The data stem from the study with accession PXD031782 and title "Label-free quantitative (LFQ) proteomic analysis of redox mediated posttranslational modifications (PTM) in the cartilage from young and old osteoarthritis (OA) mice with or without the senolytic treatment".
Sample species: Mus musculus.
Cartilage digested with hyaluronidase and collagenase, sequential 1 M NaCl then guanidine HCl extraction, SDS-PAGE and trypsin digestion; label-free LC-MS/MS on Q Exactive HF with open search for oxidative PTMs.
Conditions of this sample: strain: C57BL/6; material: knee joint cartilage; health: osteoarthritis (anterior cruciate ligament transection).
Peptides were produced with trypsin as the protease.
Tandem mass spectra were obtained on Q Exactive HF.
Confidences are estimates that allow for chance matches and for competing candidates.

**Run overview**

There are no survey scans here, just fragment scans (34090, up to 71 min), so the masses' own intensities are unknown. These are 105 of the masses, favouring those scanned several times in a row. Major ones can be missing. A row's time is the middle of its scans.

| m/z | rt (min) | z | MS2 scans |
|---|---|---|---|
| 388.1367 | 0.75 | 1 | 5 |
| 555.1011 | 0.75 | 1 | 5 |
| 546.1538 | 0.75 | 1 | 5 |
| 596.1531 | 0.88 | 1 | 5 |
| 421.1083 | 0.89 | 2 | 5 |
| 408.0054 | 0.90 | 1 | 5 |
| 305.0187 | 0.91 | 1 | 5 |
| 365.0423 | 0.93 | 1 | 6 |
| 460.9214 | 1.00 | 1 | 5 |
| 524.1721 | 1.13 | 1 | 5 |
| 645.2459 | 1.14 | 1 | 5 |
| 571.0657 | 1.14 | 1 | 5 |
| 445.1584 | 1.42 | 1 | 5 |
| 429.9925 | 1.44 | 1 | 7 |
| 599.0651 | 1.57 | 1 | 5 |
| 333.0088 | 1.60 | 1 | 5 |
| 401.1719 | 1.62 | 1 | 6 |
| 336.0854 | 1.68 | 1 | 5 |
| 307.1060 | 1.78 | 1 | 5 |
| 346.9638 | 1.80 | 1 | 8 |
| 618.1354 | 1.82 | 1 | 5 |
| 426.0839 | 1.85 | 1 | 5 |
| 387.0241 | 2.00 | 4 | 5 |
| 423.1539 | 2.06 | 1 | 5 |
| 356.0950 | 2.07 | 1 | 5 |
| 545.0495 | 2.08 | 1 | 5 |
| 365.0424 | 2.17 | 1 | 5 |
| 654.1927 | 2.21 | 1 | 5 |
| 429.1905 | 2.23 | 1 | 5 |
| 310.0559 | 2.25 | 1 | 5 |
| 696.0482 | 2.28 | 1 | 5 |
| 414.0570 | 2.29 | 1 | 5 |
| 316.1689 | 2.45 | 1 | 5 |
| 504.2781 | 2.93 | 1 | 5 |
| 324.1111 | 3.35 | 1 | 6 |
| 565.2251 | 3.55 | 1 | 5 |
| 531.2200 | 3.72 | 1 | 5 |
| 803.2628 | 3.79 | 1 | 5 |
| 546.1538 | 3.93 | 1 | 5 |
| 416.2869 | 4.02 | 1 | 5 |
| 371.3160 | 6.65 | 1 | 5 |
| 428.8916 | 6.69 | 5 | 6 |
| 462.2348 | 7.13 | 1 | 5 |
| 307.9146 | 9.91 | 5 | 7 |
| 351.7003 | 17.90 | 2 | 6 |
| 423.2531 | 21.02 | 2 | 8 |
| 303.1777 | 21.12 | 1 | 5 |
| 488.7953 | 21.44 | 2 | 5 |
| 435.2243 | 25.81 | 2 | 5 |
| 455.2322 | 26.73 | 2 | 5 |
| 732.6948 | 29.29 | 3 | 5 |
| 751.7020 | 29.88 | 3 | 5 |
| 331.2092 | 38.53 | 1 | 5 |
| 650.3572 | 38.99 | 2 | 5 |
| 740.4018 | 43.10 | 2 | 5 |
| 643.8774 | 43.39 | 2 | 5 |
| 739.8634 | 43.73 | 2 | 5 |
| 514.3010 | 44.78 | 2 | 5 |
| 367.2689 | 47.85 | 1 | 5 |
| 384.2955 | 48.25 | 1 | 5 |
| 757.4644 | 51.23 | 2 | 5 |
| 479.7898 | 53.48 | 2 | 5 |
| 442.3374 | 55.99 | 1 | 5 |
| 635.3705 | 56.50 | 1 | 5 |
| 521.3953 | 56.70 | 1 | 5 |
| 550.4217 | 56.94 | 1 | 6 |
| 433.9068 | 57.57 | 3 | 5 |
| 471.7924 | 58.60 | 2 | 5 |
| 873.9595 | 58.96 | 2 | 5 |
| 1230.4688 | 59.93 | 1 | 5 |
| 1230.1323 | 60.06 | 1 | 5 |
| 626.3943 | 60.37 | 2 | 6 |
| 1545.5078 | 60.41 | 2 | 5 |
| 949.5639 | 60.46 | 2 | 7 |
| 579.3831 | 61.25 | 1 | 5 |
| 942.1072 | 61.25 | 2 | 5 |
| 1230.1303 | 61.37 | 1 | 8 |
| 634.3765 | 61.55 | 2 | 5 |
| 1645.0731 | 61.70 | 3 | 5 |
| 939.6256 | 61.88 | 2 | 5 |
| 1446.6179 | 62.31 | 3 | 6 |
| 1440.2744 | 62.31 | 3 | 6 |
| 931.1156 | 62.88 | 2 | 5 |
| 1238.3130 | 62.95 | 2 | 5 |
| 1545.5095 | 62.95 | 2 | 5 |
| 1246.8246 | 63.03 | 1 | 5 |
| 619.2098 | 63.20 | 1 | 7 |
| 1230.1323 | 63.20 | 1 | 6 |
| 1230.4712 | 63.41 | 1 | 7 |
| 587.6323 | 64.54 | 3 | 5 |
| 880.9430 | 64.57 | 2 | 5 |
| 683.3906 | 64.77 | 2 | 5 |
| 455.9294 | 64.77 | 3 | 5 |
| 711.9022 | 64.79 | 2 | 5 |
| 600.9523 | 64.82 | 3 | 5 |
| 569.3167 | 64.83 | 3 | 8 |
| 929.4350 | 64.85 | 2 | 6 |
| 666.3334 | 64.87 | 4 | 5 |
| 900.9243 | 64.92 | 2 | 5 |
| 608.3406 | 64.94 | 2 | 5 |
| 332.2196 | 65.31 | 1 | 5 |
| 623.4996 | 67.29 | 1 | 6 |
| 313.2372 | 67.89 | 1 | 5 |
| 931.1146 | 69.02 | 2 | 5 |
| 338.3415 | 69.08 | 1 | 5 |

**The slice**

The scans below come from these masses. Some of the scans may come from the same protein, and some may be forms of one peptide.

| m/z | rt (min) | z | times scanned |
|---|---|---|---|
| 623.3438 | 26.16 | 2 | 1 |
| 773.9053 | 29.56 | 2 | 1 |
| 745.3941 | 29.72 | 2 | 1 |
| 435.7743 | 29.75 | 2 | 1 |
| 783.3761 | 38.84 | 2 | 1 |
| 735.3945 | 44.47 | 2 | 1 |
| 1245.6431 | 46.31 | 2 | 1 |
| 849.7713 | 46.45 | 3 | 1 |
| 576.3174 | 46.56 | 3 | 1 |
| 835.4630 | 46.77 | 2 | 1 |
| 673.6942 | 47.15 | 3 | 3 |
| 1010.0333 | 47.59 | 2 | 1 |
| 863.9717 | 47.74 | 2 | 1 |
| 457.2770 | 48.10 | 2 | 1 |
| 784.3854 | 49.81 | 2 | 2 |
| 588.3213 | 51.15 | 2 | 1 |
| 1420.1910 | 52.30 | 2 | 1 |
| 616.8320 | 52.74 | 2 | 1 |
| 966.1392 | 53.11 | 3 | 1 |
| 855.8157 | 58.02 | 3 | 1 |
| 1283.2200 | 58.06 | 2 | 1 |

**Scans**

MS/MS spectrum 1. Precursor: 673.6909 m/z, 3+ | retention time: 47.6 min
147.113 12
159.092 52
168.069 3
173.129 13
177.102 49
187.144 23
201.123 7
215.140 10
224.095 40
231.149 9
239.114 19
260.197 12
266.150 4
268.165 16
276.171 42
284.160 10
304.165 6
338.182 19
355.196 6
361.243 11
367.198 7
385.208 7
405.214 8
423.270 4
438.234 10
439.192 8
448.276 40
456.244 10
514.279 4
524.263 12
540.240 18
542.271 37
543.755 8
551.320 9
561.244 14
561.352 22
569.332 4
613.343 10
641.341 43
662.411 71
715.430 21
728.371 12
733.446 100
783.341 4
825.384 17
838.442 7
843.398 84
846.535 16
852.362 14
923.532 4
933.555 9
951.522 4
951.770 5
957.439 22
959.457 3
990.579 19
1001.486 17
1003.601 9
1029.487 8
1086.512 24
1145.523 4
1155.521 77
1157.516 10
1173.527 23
Matches:
- [Carbamidomethyl]-FVTHVSDWGSLATISTIK | favoured
Source protein: Protein CREG1 (Creg1, O88668), if the peptide is right
Peak labels:
147.11 y1+
159.09 immonium W
173.13 VT-CO internal
177.10 a1+
187.14 TI-CO internal
201.12 VT internal
215.14 TI internal
239.11 TH internal
260.20 y2+
276.17 a2+
304.17 b2+
338.18 VTH internal
361.24 y3+
405.21 b3+
439.19 HVSD internal
448.28 y4+
514.28 a4+
524.26 b4-H2O+
542.27 b4+
543.76 b9++
561.35 y5+
613.34 a5+
641.34 b5+
662.41 y6+
715.43 y7-H2O+
728.37 b6+
733.45 y7+
825.38 b7-H2O+
843.40 b7+
846.54 y8+
933.56 y9+
990.58 y10+
1001.49 a8+
1029.49 b8+
1086.51 b9+
1155.52 b10-H2O+
1173.53 b10+

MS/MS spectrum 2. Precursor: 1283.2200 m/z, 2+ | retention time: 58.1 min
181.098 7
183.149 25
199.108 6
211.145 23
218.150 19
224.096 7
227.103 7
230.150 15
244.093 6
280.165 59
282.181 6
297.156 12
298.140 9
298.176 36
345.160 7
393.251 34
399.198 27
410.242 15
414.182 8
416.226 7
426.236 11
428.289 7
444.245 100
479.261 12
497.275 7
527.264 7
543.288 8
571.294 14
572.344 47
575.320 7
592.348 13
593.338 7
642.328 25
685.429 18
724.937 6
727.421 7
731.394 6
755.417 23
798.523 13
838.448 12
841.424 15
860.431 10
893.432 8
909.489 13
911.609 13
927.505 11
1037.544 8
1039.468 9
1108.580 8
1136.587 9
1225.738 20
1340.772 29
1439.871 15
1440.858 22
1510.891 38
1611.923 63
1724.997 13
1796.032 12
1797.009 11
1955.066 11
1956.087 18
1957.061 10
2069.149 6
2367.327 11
Matches:
- [Carbamidomethyl]-AAPLSLC[Carbamidomethyl]ALTAVDQSVLLLKPEAK | uncertain
Source protein: Pregnancy zone protein (Pzp, Q61838), if the peptide is right
Peak labels:
183.15 PL-CO internal
199.11 PE-CO internal
211.15 PL internal
218.15 y2+
227.10 PE internal
244.09 DQ internal
280.17 PLS-H2O internal
282.18 APL internal
297.16 b3+
298.14 PEA internal
298.18 PLS internal
345.16 LC[Carbamidomethyl]A internal
410.24 b4+
426.24 y4-H2O+
444.25 y4+
479.26 b5-H2O+
497.28 b5+
571.29 PLSLC[Carbamidomethyl] internal
572.34 y5+
592.35 b6-H2O+
642.33 PLSLC[Carbamidomethyl]A internal
685.43 y6+
798.52 y7+
841.42 b8+
911.61 y8+
1037.54 b10-H2O+
1108.58 b11-H2O+
1225.74 y11+
1340.77 y12+
1439.87 y13+
1510.89 y14+
1611.92 y15+
1725.00 y16+
1796.03 y17+
1956.09 y18+
2069.15 y19+

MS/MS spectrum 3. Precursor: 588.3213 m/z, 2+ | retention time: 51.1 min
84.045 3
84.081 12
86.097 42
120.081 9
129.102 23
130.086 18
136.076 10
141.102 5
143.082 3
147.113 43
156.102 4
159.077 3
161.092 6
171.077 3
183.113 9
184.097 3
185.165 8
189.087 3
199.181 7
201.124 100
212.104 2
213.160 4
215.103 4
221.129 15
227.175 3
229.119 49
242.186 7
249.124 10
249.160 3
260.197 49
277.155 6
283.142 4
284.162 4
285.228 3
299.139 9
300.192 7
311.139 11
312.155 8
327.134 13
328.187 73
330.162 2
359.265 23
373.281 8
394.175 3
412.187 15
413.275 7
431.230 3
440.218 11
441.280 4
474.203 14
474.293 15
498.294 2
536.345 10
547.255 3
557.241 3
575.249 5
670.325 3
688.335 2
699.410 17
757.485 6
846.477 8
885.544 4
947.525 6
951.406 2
Matches:
- DLTFYYLIK | secure
Source protein: Pregnancy zone protein (Pzp, Q61838)
Peak labels:
84.08 immonium K-NH3
86.10 immonium L/I
120.08 immonium F
129.10 y1-H2O+
130.09 y1-NH3+
136.08 immonium Y
147.11 y1+
199.18 LI-CO internal
201.12 a2+
221.13 TF-CO internal
227.18 LI internal
229.12 b2+
242.19 y2-H2O+
249.12 TF internal
249.16 YL-CO internal
260.20 y2+
277.16 YL internal
283.14 FY-CO internal
299.14 YY-CO internal
311.14 FY internal
312.16 b3-H2O+
327.13 YY internal
330.16 b3+
373.28 y3+
394.18 TFY-H2O internal
412.19 TFY internal
440.22 YYL internal
474.20 FYY internal
536.35 y4+
575.25 TFYY internal
699.41 y5+
846.48 y6+
947.53 y7+

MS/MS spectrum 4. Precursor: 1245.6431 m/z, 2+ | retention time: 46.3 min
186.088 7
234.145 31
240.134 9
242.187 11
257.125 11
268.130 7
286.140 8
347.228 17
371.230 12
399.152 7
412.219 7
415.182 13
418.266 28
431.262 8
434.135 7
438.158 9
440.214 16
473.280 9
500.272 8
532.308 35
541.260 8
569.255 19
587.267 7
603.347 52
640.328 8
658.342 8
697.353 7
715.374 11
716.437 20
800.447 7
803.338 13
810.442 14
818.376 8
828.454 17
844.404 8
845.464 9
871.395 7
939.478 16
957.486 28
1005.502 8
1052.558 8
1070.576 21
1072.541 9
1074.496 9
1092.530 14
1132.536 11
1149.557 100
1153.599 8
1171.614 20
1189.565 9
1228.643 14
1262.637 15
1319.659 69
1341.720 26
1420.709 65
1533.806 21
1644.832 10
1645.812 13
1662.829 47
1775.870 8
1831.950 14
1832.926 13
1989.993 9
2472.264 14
Matches:
- IKEEGTGIELTGIGSC[Carbamidomethyl]EIANALSK | secure
Source protein: Pregnancy zone protein (Pzp, Q61838)
Peak labels:
186.09 AN internal
234.15 y2+
242.19 b2+
257.13 ANA internal
347.23 y3+
371.23 b3+
418.27 y4+
434.14 GSC[Carbamidomethyl]E internal
500.27 b4+
532.31 y5+
603.35 y6+
640.33 b6-H2O+
658.34 b6+
697.35 b7-H2O+
715.37 b7+
716.44 y7+
800.45 a8+
810.44 b8-H2O+
828.45 b8+
845.46 y8+
939.48 b9-H2O+
957.49 b9+
1005.50 y9+
1052.56 b10-H2O+
1070.58 b10+
1072.54 b21++
1092.53 y10+
1132.54 y11-NH3+
1149.56 y11+
1153.60 b11-H2O+
1171.61 b11+
1228.64 b12+
1262.64 y12+
1319.66 y13+
1341.72 b13+
1420.71 y14+
1533.81 y15+
1644.83 y16-H2O+
1645.81 b16+
1662.83 y16+
1832.93 y18+

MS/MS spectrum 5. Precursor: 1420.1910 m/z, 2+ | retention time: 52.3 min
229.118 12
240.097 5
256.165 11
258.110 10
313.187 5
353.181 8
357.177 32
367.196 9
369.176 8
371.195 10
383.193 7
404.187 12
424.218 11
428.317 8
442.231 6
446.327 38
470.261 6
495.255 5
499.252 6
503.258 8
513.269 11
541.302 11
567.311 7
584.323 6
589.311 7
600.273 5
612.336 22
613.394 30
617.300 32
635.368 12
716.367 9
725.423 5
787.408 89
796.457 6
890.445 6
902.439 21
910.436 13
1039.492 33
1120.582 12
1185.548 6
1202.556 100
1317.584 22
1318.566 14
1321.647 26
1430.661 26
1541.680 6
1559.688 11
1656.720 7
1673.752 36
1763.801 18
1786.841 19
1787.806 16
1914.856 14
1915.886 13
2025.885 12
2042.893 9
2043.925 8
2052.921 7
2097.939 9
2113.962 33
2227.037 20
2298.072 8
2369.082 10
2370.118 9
Matches:
- VEQIAAIAQELNELDYHDAVNVNDR | secure
Source protein: Alpha-actinin-2 (Actn2, Q9JI91)
Peak labels:
229.12 b2+
240.10 EQ-H2O internal
256.17 IAA internal
258.11 EQ internal
313.19 QIA internal
353.18 EQI-H2O internal
357.18 b3+
371.20 EQI internal
404.19 y3+
442.23 EQIA internal
470.26 b4+
503.26 y4+
541.30 b5+
600.27 y5-NH3+
612.34 b6+
617.30 y5+
716.37 y6+
725.42 b7+
787.41 y7+
796.46 b8+
902.44 y8+
1039.49 y9+
1202.56 y10+
1317.58 y11+
1430.66 y12+
1541.68 y13-H2O+
1656.72 y14-NH3+
1673.75 y14+
1786.84 y15+
1915.89 y16+
2043.93 y17+
2097.94 y18-NH3+
2370.12 y21+

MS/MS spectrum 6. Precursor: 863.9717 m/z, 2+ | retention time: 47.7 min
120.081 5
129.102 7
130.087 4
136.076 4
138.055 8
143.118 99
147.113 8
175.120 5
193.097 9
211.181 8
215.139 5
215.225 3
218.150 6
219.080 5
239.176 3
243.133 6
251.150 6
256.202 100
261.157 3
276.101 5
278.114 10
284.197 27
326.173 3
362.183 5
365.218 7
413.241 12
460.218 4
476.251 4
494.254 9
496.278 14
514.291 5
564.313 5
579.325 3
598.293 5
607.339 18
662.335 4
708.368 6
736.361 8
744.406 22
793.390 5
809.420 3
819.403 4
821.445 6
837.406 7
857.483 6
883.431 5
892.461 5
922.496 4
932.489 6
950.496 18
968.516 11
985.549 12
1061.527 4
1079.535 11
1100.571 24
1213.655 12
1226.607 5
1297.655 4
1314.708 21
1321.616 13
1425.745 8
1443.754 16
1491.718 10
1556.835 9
Matches:
- [Carbamidomethyl]-LLETIDQLHLEFAK | probable
Source protein: Alpha-actinin-2 (Actn2, Q9JI91)
Peak labels:
120.08 immonium F
129.10 y1-H2O+
130.09 y1-NH3+
143.12 a1+
147.11 y1+
215.14 TI internal
218.15 y2+
243.13 LE internal
251.15 LH internal
256.20 a2+
284.20 b2+
365.22 y3+
413.24 b3+
476.25 y4-H2O+
494.25 y4+
496.28 b4-H2O+
514.29 b4+
607.34 y5+
744.41 y6+
857.48 y7+
968.52 y8-NH3+
985.55 y8+
1100.57 y9+
1213.66 y10+
1314.71 y11+
1425.75 y12-H2O+
1443.75 y12+
1556.84 y13+

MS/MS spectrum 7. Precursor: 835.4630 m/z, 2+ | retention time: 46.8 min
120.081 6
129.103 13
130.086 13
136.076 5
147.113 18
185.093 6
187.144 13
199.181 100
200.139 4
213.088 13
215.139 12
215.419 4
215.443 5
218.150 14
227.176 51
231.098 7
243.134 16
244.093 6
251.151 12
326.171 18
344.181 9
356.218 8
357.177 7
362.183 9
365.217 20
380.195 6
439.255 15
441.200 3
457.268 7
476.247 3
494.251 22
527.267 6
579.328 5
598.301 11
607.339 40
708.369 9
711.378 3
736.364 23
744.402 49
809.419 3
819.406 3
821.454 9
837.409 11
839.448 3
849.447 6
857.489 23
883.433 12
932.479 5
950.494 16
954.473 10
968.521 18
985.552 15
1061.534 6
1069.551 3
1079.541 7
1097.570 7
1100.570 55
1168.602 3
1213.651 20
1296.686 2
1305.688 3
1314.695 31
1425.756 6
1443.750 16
Relative to scan 6, this peptide measures about 57.02 Da lighter. The peaks in common include that scan's y5+, y6+, y7+, y8+, y9+, y10+, y11+ and y12+. Shifted by that mass: that scan's b2+ to 227.18, b3+ to 356.22, b4+ to 457.27.
Matches:
- LLETIDQLHLEFAK | secure
Source protein: Alpha-actinin-2 (Actn2, Q9JI91)
Peak labels:
120.08 immonium F
129.10 y1-H2O+
130.09 y1-NH3+
147.11 y1+
187.14 TI-CO internal
199.18 a2+
200.14 y2-H2O+
213.09 ET-H2O internal
215.14 TI internal
218.15 y2+
227.18 b2+
231.10 ET internal
243.13 LE internal
244.09 DQ internal
251.15 LH internal
326.17 LET-H2O internal
344.18 LET internal
356.22 b3+
357.18 IDQ internal
362.18 HLE-H2O internal
365.22 y3+
380.20 HLE internal
439.26 b4-H2O+
457.27 b4+
476.25 y4-H2O+
494.25 y4+
607.34 y5+
744.40 y6+
857.49 y7+
968.52 y8-NH3+
985.55 y8+
1100.57 y9+
1213.65 y10+
1296.69 y11-H2O+
1305.69 b11+
1314.70 y11+
1425.76 y12-H2O+
1443.75 y12+

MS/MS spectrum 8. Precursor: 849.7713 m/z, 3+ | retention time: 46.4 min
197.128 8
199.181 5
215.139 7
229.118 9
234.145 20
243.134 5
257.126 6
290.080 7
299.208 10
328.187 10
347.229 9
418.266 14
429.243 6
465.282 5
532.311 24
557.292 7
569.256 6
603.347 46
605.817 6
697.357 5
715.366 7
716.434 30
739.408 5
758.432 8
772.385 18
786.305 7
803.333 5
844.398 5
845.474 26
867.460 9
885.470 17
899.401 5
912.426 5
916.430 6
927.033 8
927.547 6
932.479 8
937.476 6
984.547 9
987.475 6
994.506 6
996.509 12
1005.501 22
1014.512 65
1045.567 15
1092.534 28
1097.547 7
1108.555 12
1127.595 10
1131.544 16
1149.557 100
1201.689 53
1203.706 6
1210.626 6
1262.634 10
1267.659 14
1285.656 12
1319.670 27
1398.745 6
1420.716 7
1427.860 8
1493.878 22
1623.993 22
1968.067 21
Relative to scan 4, the neutral mass is about 57.02 Da heavier. Shared peaks include scan 4's y7+, y8+, y9+, y10+, y11+, y12+, y13+ and y14+. Moved by the same mass: scan 4's b2+ to 299.21, b4+ to 557.29, b6+ to 715.37, b7+ to 772.39, b8+ to 885.47.
Matches:
- [Carbamidomethyl]-IKEEGTGIELTGIGSC[Carbamidomethyl]EIANALSK | favoured
Source protein: Pregnancy zone protein (Pzp, Q61838), if the peptide is right
Peak labels:
197.13 LT-H2O internal
215.14 LT internal
234.15 y2+
243.13 IE internal
257.13 ANA internal
290.08 C[Carbamidomethyl]E internal
299.21 b2+
347.23 y3+
418.27 y4+
532.31 y5+
557.29 b4+
603.35 y6+
605.82 b11-H2O++
697.36 b6-H2O+
715.37 b6+
716.43 y7+
772.39 b7+
845.47 y8+
867.46 b8-H2O+
885.47 b8+
916.43 b17++
996.51 b9-H2O+
1005.50 y9+
1014.51 b9+
1092.53 y10+
1127.60 b10+
1131.54 y11-H2O+
1149.56 y11+
1210.63 b11-H2O+
1262.63 y12+
1267.66 b12-H2O+
1285.66 b12+
1319.67 y13+
1398.75 b13+
1420.72 y14+

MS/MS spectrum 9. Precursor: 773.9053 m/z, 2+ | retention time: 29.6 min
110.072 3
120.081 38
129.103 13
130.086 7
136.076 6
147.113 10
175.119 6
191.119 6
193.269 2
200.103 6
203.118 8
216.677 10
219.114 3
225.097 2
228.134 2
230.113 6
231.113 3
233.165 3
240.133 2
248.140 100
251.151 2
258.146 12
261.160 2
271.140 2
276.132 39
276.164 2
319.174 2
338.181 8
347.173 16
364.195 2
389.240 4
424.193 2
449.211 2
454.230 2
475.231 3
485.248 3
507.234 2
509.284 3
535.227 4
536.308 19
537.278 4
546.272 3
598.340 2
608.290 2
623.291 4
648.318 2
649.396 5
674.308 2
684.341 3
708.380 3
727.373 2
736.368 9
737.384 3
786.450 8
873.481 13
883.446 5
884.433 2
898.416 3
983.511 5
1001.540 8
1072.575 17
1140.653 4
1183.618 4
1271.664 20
Matches:
- [Carbamidomethyl]-AFAQAQSHIFIEK | favoured
Source protein: Pregnancy zone protein (Pzp, Q61838), if the peptide is right
Peak labels:
110.07 immonium H
120.08 immonium F
129.10 y1-H2O+
130.09 y1-NH3+
147.11 y1+
191.12 FA-CO internal
200.10 AQ internal
219.11 FA internal
225.10 SH internal
233.17 IF-CO internal
248.14 a2+
251.15 HI internal
258.15 y2-H2O+
261.16 IF internal
271.14 AQA internal
276.13 b2+
319.17 a3+
338.18 SHI internal
347.17 b3+
389.24 y3+
424.19 AQSH internal
475.23 b4+
485.25 SHIF internal
536.31 y4+
546.27 b5+
649.40 y5+
786.45 y6+
873.48 y7+
898.42 b8+
1001.54 y8+
1072.58 y9+
1183.62 y10-NH3+
1271.66 b11+

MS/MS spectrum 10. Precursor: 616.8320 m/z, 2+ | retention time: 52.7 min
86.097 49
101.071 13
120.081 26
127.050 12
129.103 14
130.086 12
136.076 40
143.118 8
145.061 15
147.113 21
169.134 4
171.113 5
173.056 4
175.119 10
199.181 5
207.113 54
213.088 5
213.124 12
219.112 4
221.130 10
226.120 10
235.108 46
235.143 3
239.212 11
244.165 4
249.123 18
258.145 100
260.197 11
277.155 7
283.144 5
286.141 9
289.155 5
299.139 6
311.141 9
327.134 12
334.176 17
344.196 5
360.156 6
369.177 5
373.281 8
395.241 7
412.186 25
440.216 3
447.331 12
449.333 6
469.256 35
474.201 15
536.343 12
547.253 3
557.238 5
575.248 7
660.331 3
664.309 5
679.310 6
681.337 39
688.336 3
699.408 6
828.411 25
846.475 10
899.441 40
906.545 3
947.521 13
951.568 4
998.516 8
Against scan 3, this peptide measures about 57.02 Da heavier. The peaks in common include scan 3's y1+, y2+, y3+, y4+, y5+, y6+ and y7+. Shifted by that mass: that scan's b2+ to 286.14.
Matches:
- [Carbamidomethyl]-DLTFYYLIK | favoured
- D[Carbamidomethyl]LTFYYLIK | outside chance
Too few site-determining ions to place the modification firmly.
Source protein: Pregnancy zone protein (Pzp, Q61838)
Peak labels (first sequence):
86.10 immonium L/I
120.08 immonium F
129.10 y1-H2O+
130.09 y1-NH3+
136.08 immonium Y
145.06 a1+
147.11 y1+
173.06 b1+
258.15 a2+
260.20 y2+
286.14 b2+
369.18 b3-H2O+
373.28 y3+
412.19 TFY internal
440.22 YYL internal
474.20 FYY internal
536.34 y4+
575.25 TFYY internal
679.31 b5-H2O+
699.41 y5+
846.48 y6+
947.52 y7+

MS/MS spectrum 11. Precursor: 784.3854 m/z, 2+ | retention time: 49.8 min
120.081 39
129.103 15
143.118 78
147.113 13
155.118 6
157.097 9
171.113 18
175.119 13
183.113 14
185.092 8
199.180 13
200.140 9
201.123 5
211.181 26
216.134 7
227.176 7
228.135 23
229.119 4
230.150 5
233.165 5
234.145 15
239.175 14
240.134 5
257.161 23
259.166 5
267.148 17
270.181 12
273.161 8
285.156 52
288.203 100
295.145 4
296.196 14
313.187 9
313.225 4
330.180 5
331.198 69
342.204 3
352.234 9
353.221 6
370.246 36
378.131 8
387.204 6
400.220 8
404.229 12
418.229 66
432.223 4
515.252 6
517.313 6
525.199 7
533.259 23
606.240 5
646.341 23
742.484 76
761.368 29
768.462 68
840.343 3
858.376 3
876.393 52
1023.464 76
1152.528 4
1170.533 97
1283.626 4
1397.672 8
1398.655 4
Matches:
- GIGGIFFDDLDSPSK | secure
Source protein: Oxygen-dependent coproporphyrinogen-III oxidase, mitochondrial (Cpox, P36552)
Peak labels:
120.08 immonium F
129.10 y1-H2O+
143.12 a2+
147.11 y1+
157.10 SP-CO internal
171.11 b2+
185.09 SP internal
200.14 a3+
201.12 DL-CO internal
216.13 y2-H2O+
228.14 b3+
229.12 DL internal
234.15 y2+
257.16 a4+
267.15 b4-H2O+
285.16 b4+
295.15 FF internal
313.19 y3-H2O+
331.20 y3+
378.13 FDD internal
400.22 y4-H2O+
418.23 y4+
515.25 y5-H2O+
525.20 FFDD internal
533.26 y5+
646.34 y6+
761.37 y7+
876.39 y8+
1023.46 y9+
1152.53 y10-H2O+
1170.53 y10+
1283.63 y11+
1397.67 y13+

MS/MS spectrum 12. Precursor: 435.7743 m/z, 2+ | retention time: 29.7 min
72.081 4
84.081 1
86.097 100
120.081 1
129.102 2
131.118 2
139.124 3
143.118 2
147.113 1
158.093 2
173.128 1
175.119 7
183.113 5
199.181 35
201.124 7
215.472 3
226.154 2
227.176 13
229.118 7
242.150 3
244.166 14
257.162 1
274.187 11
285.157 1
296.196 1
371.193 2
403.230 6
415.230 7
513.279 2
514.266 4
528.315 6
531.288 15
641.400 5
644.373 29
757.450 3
Matches:
- LLLQEVR | secure
Source protein: Pregnancy zone protein (Pzp, Q61838)
Peak labels:
72.08 immonium V
86.10 immonium L/I
158.09 y1-NH3+
175.12 y1+
199.18 a2+
201.12 EV-CO internal
227.18 b2+
229.12 EV internal
242.15 LQ internal
257.16 y2-NH3+
274.19 y2+
371.19 LQE internal
403.23 y3+
513.28 y4-H2O+
514.27 y4-NH3+
531.29 y4+
644.37 y5+
757.45 y6+

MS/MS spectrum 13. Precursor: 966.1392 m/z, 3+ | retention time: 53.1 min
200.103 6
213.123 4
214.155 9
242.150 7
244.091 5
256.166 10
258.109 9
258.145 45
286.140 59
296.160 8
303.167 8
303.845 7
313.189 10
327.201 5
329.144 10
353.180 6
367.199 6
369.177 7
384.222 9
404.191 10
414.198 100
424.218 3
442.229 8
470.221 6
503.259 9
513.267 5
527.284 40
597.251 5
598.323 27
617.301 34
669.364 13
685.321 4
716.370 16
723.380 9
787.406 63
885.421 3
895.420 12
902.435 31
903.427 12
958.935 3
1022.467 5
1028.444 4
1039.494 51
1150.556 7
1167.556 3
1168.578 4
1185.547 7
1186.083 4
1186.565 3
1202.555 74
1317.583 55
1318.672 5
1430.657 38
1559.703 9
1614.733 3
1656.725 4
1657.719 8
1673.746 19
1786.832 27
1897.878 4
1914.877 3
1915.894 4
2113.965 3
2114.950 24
Against scan 5, this peptide measures about 57.03 Da heavier. The peaks in common include scan 5's y8+, y9+, y10+, y11+, y12+, y14+, y15+ and y16+. Moved by the same mass: scan 5's b2+ to 286.14, b3+ to 414.20, b4+ to 527.28, b5+ to 598.32, b6+ to 669.36.
Matches:
- [Carbamidomethyl]-VEQIAAIAQELNELDYHDAVNVNDR | favoured
Source protein: Alpha-actinin-2 (Actn2, Q9JI91), if the peptide is right
Peak labels:
200.10 AQ internal
214.16 QI-CO internal
242.15 QI internal
244.09 NE internal
256.17 IAA internal
258.11 EQ internal
258.15 a2+
286.14 b2+
313.19 QIA internal
327.20 AAIA internal
329.14 AQE internal
384.22 QIAA internal
404.19 y3+
414.20 b3+
442.23 EQIA internal
503.26 y4+
527.28 b4+
598.32 b5+
617.30 y5+
669.36 b6+
716.37 y6+
787.41 y7+
885.42 y8-NH3+
902.44 y8+
1022.47 y17++
1039.49 y9+
1185.55 y21++
1202.56 y10+
1317.58 y11+
1430.66 y12+
1559.70 y13+
1656.73 y14-NH3+
1673.75 y14+
1786.83 y15+
1897.88 y16-H2O+
1915.89 y16+
2114.95 y18+

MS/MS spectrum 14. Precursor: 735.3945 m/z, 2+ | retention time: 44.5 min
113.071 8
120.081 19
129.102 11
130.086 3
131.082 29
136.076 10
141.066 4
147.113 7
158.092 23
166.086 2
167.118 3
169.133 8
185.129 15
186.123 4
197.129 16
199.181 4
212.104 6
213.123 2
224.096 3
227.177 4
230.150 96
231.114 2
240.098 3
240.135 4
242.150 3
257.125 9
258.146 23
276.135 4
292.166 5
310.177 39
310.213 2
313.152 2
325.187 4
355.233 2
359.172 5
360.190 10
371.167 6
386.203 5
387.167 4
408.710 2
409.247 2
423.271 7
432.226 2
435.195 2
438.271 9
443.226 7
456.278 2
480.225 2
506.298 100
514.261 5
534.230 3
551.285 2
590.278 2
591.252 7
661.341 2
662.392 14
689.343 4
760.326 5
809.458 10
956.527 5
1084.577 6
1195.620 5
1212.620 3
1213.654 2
Matches:
- [Carbamidomethyl]-TVQGAFFGVPVYK | favoured
Source protein: Pregnancy zone protein (Pzp, Q61838), if the peptide is right
Peak labels:
120.08 immonium F
129.10 y1-H2O+
130.09 y1-NH3+
131.08 a1+
136.08 immonium Y
147.11 y1+
169.13 VP-CO internal
197.13 VP internal
230.15 a2+
240.14 b2-H2O+
257.13 QGA internal
258.15 b2+
276.14 GAF internal
292.17 y2-H2O+
310.18 y2+
360.19 PVY internal
386.20 b3+
409.25 y3+
443.23 b4+
506.30 y4+
514.26 b5+
661.34 b6+
662.39 y6+
809.46 y7+
956.53 y8+
1084.58 y10+
1195.62 y11-NH3+

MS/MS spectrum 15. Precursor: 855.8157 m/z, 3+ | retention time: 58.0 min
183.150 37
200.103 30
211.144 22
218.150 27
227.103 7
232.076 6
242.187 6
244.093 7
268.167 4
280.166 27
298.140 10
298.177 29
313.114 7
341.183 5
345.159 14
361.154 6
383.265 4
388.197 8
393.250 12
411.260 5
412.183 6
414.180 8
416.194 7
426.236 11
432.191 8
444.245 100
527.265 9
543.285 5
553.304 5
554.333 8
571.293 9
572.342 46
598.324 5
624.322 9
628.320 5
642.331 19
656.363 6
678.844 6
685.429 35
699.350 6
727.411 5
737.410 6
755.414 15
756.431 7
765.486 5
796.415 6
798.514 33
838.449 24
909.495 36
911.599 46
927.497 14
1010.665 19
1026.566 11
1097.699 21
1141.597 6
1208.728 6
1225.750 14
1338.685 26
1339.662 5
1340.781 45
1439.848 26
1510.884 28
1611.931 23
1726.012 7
Matches:
- [Carbamidomethyl]-AAPLSLC[Carbamidomethyl]ALTAVDQSVLLLKPEAK | favoured
Source protein: Pregnancy zone protein (Pzp, Q61838), if the peptide is right
Peak labels:
183.15 PL-CO internal
200.10 b2+
211.14 PL internal
218.15 y2+
227.10 PE internal
232.08 C[Carbamidomethyl]A internal
242.19 LK internal
244.09 DQ internal
280.17 PLS-H2O internal
298.14 PEA internal
298.18 PLS internal
345.16 LC[Carbamidomethyl]A internal
361.15 SLC[Carbamidomethyl] internal
411.26 PLSL internal
426.24 y4-H2O+
432.19 SLC[Carbamidomethyl]A internal
444.25 y4+
554.33 y5-H2O+
571.29 PLSLC[Carbamidomethyl] internal
572.34 y5+
642.33 PLSLC[Carbamidomethyl]A internal
685.43 y6+
798.51 y7+
911.60 y8+
1010.67 y9+
1026.57 y19-NH3++
1097.70 y10+
1208.73 y11-NH3+
1225.75 y11+
1340.78 y12+
1439.85 y13+
1510.88 y14+
1611.93 y15+

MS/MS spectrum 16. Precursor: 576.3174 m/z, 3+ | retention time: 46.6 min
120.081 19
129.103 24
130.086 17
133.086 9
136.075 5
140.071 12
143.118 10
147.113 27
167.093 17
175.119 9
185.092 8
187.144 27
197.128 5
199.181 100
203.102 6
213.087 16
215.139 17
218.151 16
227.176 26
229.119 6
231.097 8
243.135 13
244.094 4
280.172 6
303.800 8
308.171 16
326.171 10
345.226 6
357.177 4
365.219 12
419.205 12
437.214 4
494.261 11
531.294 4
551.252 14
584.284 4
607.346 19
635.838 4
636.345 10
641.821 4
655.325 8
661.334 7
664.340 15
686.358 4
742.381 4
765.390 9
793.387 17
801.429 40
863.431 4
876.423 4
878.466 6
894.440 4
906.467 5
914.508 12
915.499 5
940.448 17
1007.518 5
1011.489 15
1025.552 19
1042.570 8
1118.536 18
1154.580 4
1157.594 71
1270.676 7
Same neutral mass as scan 6, at another charge. A modification may sit on another residue here, which would move the fragments between the two sites. Shared peaks include scan 6's y1+, y2+, y3+, y4+ and y5+.
Matches:
- LLETIDQLH[Carbamidomethyl]LEFAK | probable
Source protein: Alpha-actinin-2 (Actn2, Q9JI91)
Peak labels:
120.08 immonium F
129.10 y1-H2O+
130.09 y1-NH3+
147.11 y1+
187.14 TI-CO internal
197.13 TI-H2O internal
199.18 a2+
203.10 ET-CO internal
213.09 ET-H2O internal
215.14 TI internal
218.15 y2+
227.18 b2+
229.12 ID internal
231.10 ET internal
243.14 LE internal
244.09 DQ internal
308.17 LH[Carbamidomethyl] internal
357.18 IDQ internal
365.22 y3+
419.21 H[Carbamidomethyl]LE-H2O internal
437.21 H[Carbamidomethyl]LE internal
494.26 y4+
584.28 H[Carbamidomethyl]LEF internal
607.35 y5+
635.84 y10++
686.36 y11++
742.38 y12-NH3++
801.43 y6+
914.51 y7+
1025.55 y8-NH3+
1042.57 y8+
1157.59 y9+
1270.68 y10+

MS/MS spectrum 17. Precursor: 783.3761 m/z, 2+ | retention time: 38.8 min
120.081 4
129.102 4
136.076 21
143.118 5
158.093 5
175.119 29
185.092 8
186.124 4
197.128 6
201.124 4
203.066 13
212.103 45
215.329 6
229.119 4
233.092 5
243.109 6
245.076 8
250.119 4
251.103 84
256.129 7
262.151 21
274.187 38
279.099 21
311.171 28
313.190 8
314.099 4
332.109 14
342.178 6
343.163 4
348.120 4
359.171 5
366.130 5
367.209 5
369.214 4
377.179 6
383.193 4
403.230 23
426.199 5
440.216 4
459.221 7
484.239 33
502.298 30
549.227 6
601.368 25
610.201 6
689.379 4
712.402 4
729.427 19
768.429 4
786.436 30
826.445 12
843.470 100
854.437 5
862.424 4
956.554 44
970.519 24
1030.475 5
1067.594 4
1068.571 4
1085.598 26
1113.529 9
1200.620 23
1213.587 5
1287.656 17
Matches:
- DYSDEINQVVEVR | secure
Source protein: Pregnancy zone protein (Pzp, Q61838)
Peak labels:
136.08 immonium Y
158.09 y1-NH3+
175.12 y1+
201.12 VE-CO internal
203.07 SD internal
229.12 VE internal
243.11 NQ internal
245.08 DE internal
251.10 a2+
274.19 y2+
279.10 b2+
314.10 SDE-H2O internal
332.11 SDE internal
342.18 NQV internal
348.12 b3-H2O+
366.13 b3+
403.23 y3+
502.30 y4+
601.37 y5+
610.20 b5+
712.40 y6-NH3+
729.43 y6+
826.45 y7-NH3+
843.47 y7+
956.55 y8+
1067.59 y9-H2O+
1068.57 y9-NH3+
1085.60 y9+
1200.62 y10+
1287.66 y11+

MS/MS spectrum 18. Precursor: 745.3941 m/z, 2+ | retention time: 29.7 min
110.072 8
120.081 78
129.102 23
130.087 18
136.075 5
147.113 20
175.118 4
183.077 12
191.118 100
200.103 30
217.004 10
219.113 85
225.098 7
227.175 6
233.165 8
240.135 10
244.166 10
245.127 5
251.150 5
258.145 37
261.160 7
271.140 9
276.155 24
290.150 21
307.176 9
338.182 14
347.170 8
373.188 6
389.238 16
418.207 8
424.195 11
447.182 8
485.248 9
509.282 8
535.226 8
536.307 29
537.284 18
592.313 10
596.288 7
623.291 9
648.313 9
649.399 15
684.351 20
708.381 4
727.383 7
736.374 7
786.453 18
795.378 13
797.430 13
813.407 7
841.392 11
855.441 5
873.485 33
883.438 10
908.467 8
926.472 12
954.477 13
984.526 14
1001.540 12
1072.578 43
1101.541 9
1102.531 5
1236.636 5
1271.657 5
Matches:
- AFAQAQSHIFIEK | secure
Source protein: Pregnancy zone protein (Pzp, Q61838)
Peak labels:
110.07 immonium H
120.08 immonium F
129.10 y1-H2O+
130.09 y1-NH3+
147.11 y1+
191.12 a2+
200.10 AQ internal
219.11 b2+
225.10 SH internal
233.17 IF-CO internal
251.15 HI internal
258.15 y2-H2O+
261.16 IF internal
271.14 AQA internal
276.16 y2+
290.15 b3+
338.18 SHI internal
347.17 FAQ internal
389.24 y3+
418.21 b4+
424.20 AQSH internal
485.25 SHIF internal
536.31 y4+
592.31 y10-NH3++
786.45 y6+
841.39 b8+
873.49 y7+
954.48 b9+
1001.54 y8+
1072.58 y9+
1101.54 b10+

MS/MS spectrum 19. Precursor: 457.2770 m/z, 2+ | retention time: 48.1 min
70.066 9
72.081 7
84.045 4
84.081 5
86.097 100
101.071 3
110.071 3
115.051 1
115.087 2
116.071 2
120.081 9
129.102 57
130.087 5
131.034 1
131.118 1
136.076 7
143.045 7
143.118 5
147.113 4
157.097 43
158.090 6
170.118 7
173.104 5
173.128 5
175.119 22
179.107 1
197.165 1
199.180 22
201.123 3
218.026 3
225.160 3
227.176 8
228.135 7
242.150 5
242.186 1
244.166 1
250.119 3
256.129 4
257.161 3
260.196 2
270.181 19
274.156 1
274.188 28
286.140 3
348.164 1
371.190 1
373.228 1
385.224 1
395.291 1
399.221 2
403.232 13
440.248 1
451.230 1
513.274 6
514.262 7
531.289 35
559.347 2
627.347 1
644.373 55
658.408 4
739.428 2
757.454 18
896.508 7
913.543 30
Against scan 12, the neutral mass is about 43.01 Da heavier. Shared peaks include scan 12's y1+, y2+, y3+, y4+, y5+ and y6+. Moved by the same mass: scan 12's b2+ to 270.18.
Matches:
- [Carbamyl]-LLLQEVR | probable
Source protein: Pregnancy zone protein (Pzp, Q61838)
Peak labels:
72.08 immonium V
84.05 immonium E-H2O
86.10 immonium L/I
101.07 immonium Q
129.10 a1+
157.10 b1+
158.09 y1-NH3+
175.12 y1+
199.18 LL-CO internal
227.18 LL internal
242.15 LQ internal
242.19 a2+
257.16 y2-NH3+
270.18 b2+
274.19 y2+
371.19 LQE internal
385.22 y3-H2O+
403.23 y3+
513.27 y4-H2O+
514.26 y4-NH3+
531.29 y4+
627.35 y5-NH3+
644.37 y5+
739.43 b6+
757.45 y6+
913.54 precursor+

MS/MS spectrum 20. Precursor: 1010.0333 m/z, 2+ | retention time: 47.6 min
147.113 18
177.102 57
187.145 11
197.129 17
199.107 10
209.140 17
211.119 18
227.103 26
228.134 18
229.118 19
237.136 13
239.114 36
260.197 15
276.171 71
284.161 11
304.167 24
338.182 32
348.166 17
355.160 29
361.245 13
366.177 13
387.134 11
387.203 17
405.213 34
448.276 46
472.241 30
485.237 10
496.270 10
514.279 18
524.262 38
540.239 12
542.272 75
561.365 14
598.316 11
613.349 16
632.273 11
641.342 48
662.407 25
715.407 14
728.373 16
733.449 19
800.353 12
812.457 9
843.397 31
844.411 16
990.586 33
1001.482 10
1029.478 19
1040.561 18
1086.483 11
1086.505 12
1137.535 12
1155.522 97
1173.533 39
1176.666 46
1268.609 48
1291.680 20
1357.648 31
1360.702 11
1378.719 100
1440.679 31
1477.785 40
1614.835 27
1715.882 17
Matches:
- [Carbamidomethyl]-FVTHVSDWGSLATISTIK | favoured
Source protein: Protein CREG1 (Creg1, O88668), if the peptide is right
Peak labels:
147.11 y1+
177.10 a1+
209.14 HV-CO internal
211.12 TH-CO internal
237.14 HV internal
239.11 TH internal
260.20 y2+
276.17 a2+
304.17 b2+
338.18 VTH internal
361.25 y3+
387.20 b3-H2O+
405.21 b3+
448.28 y4+
514.28 a4+
524.26 b4-H2O+
542.27 b4+
561.37 y5+
613.35 a5+
641.34 b5+
662.41 y6+
728.37 b6+
733.45 y7+
843.40 b7+
990.59 y10+
1001.48 a8+
1029.48 b8+
1086.51 b9+
1155.52 b10-H2O+
1173.53 b10+
1176.67 y11+
1268.61 b11-H2O+
1291.68 y12+
1357.65 b12+
1360.70 y13-H2O+
1378.72 y13+
1440.68 b13-H2O+
1477.79 y14+
1614.84 y15+
1715.88 y16+

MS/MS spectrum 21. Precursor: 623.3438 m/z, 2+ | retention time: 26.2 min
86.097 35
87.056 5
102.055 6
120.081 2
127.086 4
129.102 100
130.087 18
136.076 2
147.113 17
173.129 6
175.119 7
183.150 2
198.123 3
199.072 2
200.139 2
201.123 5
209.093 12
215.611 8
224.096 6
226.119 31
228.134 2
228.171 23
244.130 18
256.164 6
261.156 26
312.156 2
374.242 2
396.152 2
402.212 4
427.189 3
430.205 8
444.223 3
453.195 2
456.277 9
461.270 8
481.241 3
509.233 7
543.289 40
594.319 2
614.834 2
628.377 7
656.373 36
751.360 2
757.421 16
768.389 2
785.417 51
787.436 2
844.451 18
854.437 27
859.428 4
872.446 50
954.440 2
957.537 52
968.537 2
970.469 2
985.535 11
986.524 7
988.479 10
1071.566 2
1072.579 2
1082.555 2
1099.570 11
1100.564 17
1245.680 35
Matches:
- RSE[Carbamidomethyl]LLESLNK | outside chance
- [Carbamidomethyl]-RSELLESLNK | outside chance
Too few site-determining ions to place the modification firmly.
Source protein: Pregnancy zone protein (Pzp, Q61838), if the peptide is right
Peak labels (first sequence):
86.10 immonium L/I
87.06 immonium N
102.06 immonium E
129.10 y1-H2O+
130.09 y1-NH3+
147.11 y1+
173.13 SL-CO internal
200.14 LN-CO internal
201.12 SL internal
228.13 LN internal
244.13 y2-NH3+
261.16 y2+
374.24 y3+
402.21 a3+
430.21 b3+
461.27 y4+
543.29 b4+
614.83 precursor-NH3++
628.38 a5+
656.37 b5+
757.42 a6+
768.39 b6-NH3+
785.42 b6+
844.45 a7+
854.44 b7-H2O+
872.45 b7+
957.54 a8+
985.54 b8+
1071.57 y9-H2O+
1072.58 y9-H2O+ iso1
1082.56 b9-NH3+
1099.57 b9+
1245.68 precursor+

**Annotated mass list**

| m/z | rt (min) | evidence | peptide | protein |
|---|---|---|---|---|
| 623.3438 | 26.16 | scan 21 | RSE[Carbamidomethyl]LLESLNK (only a guess) | Pzp, if the peptide is right |
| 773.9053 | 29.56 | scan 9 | [Carbamidomethyl]-AFAQAQSHIFIEK (uncertain) | Pzp, if the peptide is right |
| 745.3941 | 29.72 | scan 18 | AFAQAQSHIFIEK | Pzp |
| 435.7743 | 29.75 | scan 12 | LLLQEVR | Pzp |
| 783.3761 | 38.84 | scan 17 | DYSDEINQVVEVR | Pzp |
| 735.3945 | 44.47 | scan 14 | [Carbamidomethyl]-TVQGAFFGVPVYK (uncertain) | Pzp, if the peptide is right |
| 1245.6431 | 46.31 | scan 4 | IKEEGTGIELTGIGSC[Carbamidomethyl]EIANALSK | Pzp |
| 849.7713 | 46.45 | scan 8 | [Carbamidomethyl]-IKEEGTGIELTGIGSC[Carbamidomethyl]EIANALSK (uncertain) | Pzp, if the peptide is right |
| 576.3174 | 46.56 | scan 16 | LLETIDQLH[Carbamidomethyl]LEFAK | Actn2 |
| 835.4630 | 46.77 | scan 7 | LLETIDQLHLEFAK | Actn2 |
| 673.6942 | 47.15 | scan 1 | [Carbamidomethyl]-FVTHVSDWGSLATISTIK (uncertain) | Creg1, if the peptide is right |
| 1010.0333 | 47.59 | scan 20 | [Carbamidomethyl]-FVTHVSDWGSLATISTIK (uncertain) | Creg1, if the peptide is right |
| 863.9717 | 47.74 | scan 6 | [Carbamidomethyl]-LLETIDQLHLEFAK | Actn2 |
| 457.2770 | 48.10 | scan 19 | [Carbamyl]-LLLQEVR | Pzp |
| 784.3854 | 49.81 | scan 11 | GIGGIFFDDLDSPSK | Cpox |
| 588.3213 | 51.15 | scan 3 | DLTFYYLIK | Pzp |
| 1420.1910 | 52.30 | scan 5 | VEQIAAIAQELNELDYHDAVNVNDR | Actn2 |
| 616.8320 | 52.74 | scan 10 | [Carbamidomethyl]-DLTFYYLIK (site uncertain) | Pzp |
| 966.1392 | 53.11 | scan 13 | [Carbamidomethyl]-VEQIAAIAQELNELDYHDAVNVNDR (uncertain) | Actn2, if the peptide is right |
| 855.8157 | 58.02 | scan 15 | [Carbamidomethyl]-AAPLSLC[Carbamidomethyl]ALTAVDQSVLLLKPEAK (uncertain) | Pzp, if the peptide is right |
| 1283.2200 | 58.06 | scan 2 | [Carbamidomethyl]-AAPLSLC[Carbamidomethyl]ALTAVDQSVLLLKPEAK (uncertain) | Pzp, if the peptide is right |

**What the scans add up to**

- Scans 3, 4, 10, 12, 17, 18 and 19: 5 peptides of Pregnancy zone protein (Pzp, Q61838). These scans cover residues 325-348, 491-499, 728-740, 1061-1073 and 1316-1322 of its 1495 residues. Scans 2, 8, 9, 14, 15 and 21 may belong here too.
- Scans 5, 6, 7 and 16: 2 peptides of Alpha-actinin-2 (Actn2, Q9JI91). These scans cover residues 458-482 and 510-523 of its 894 residues. Scan 13 may belong here too.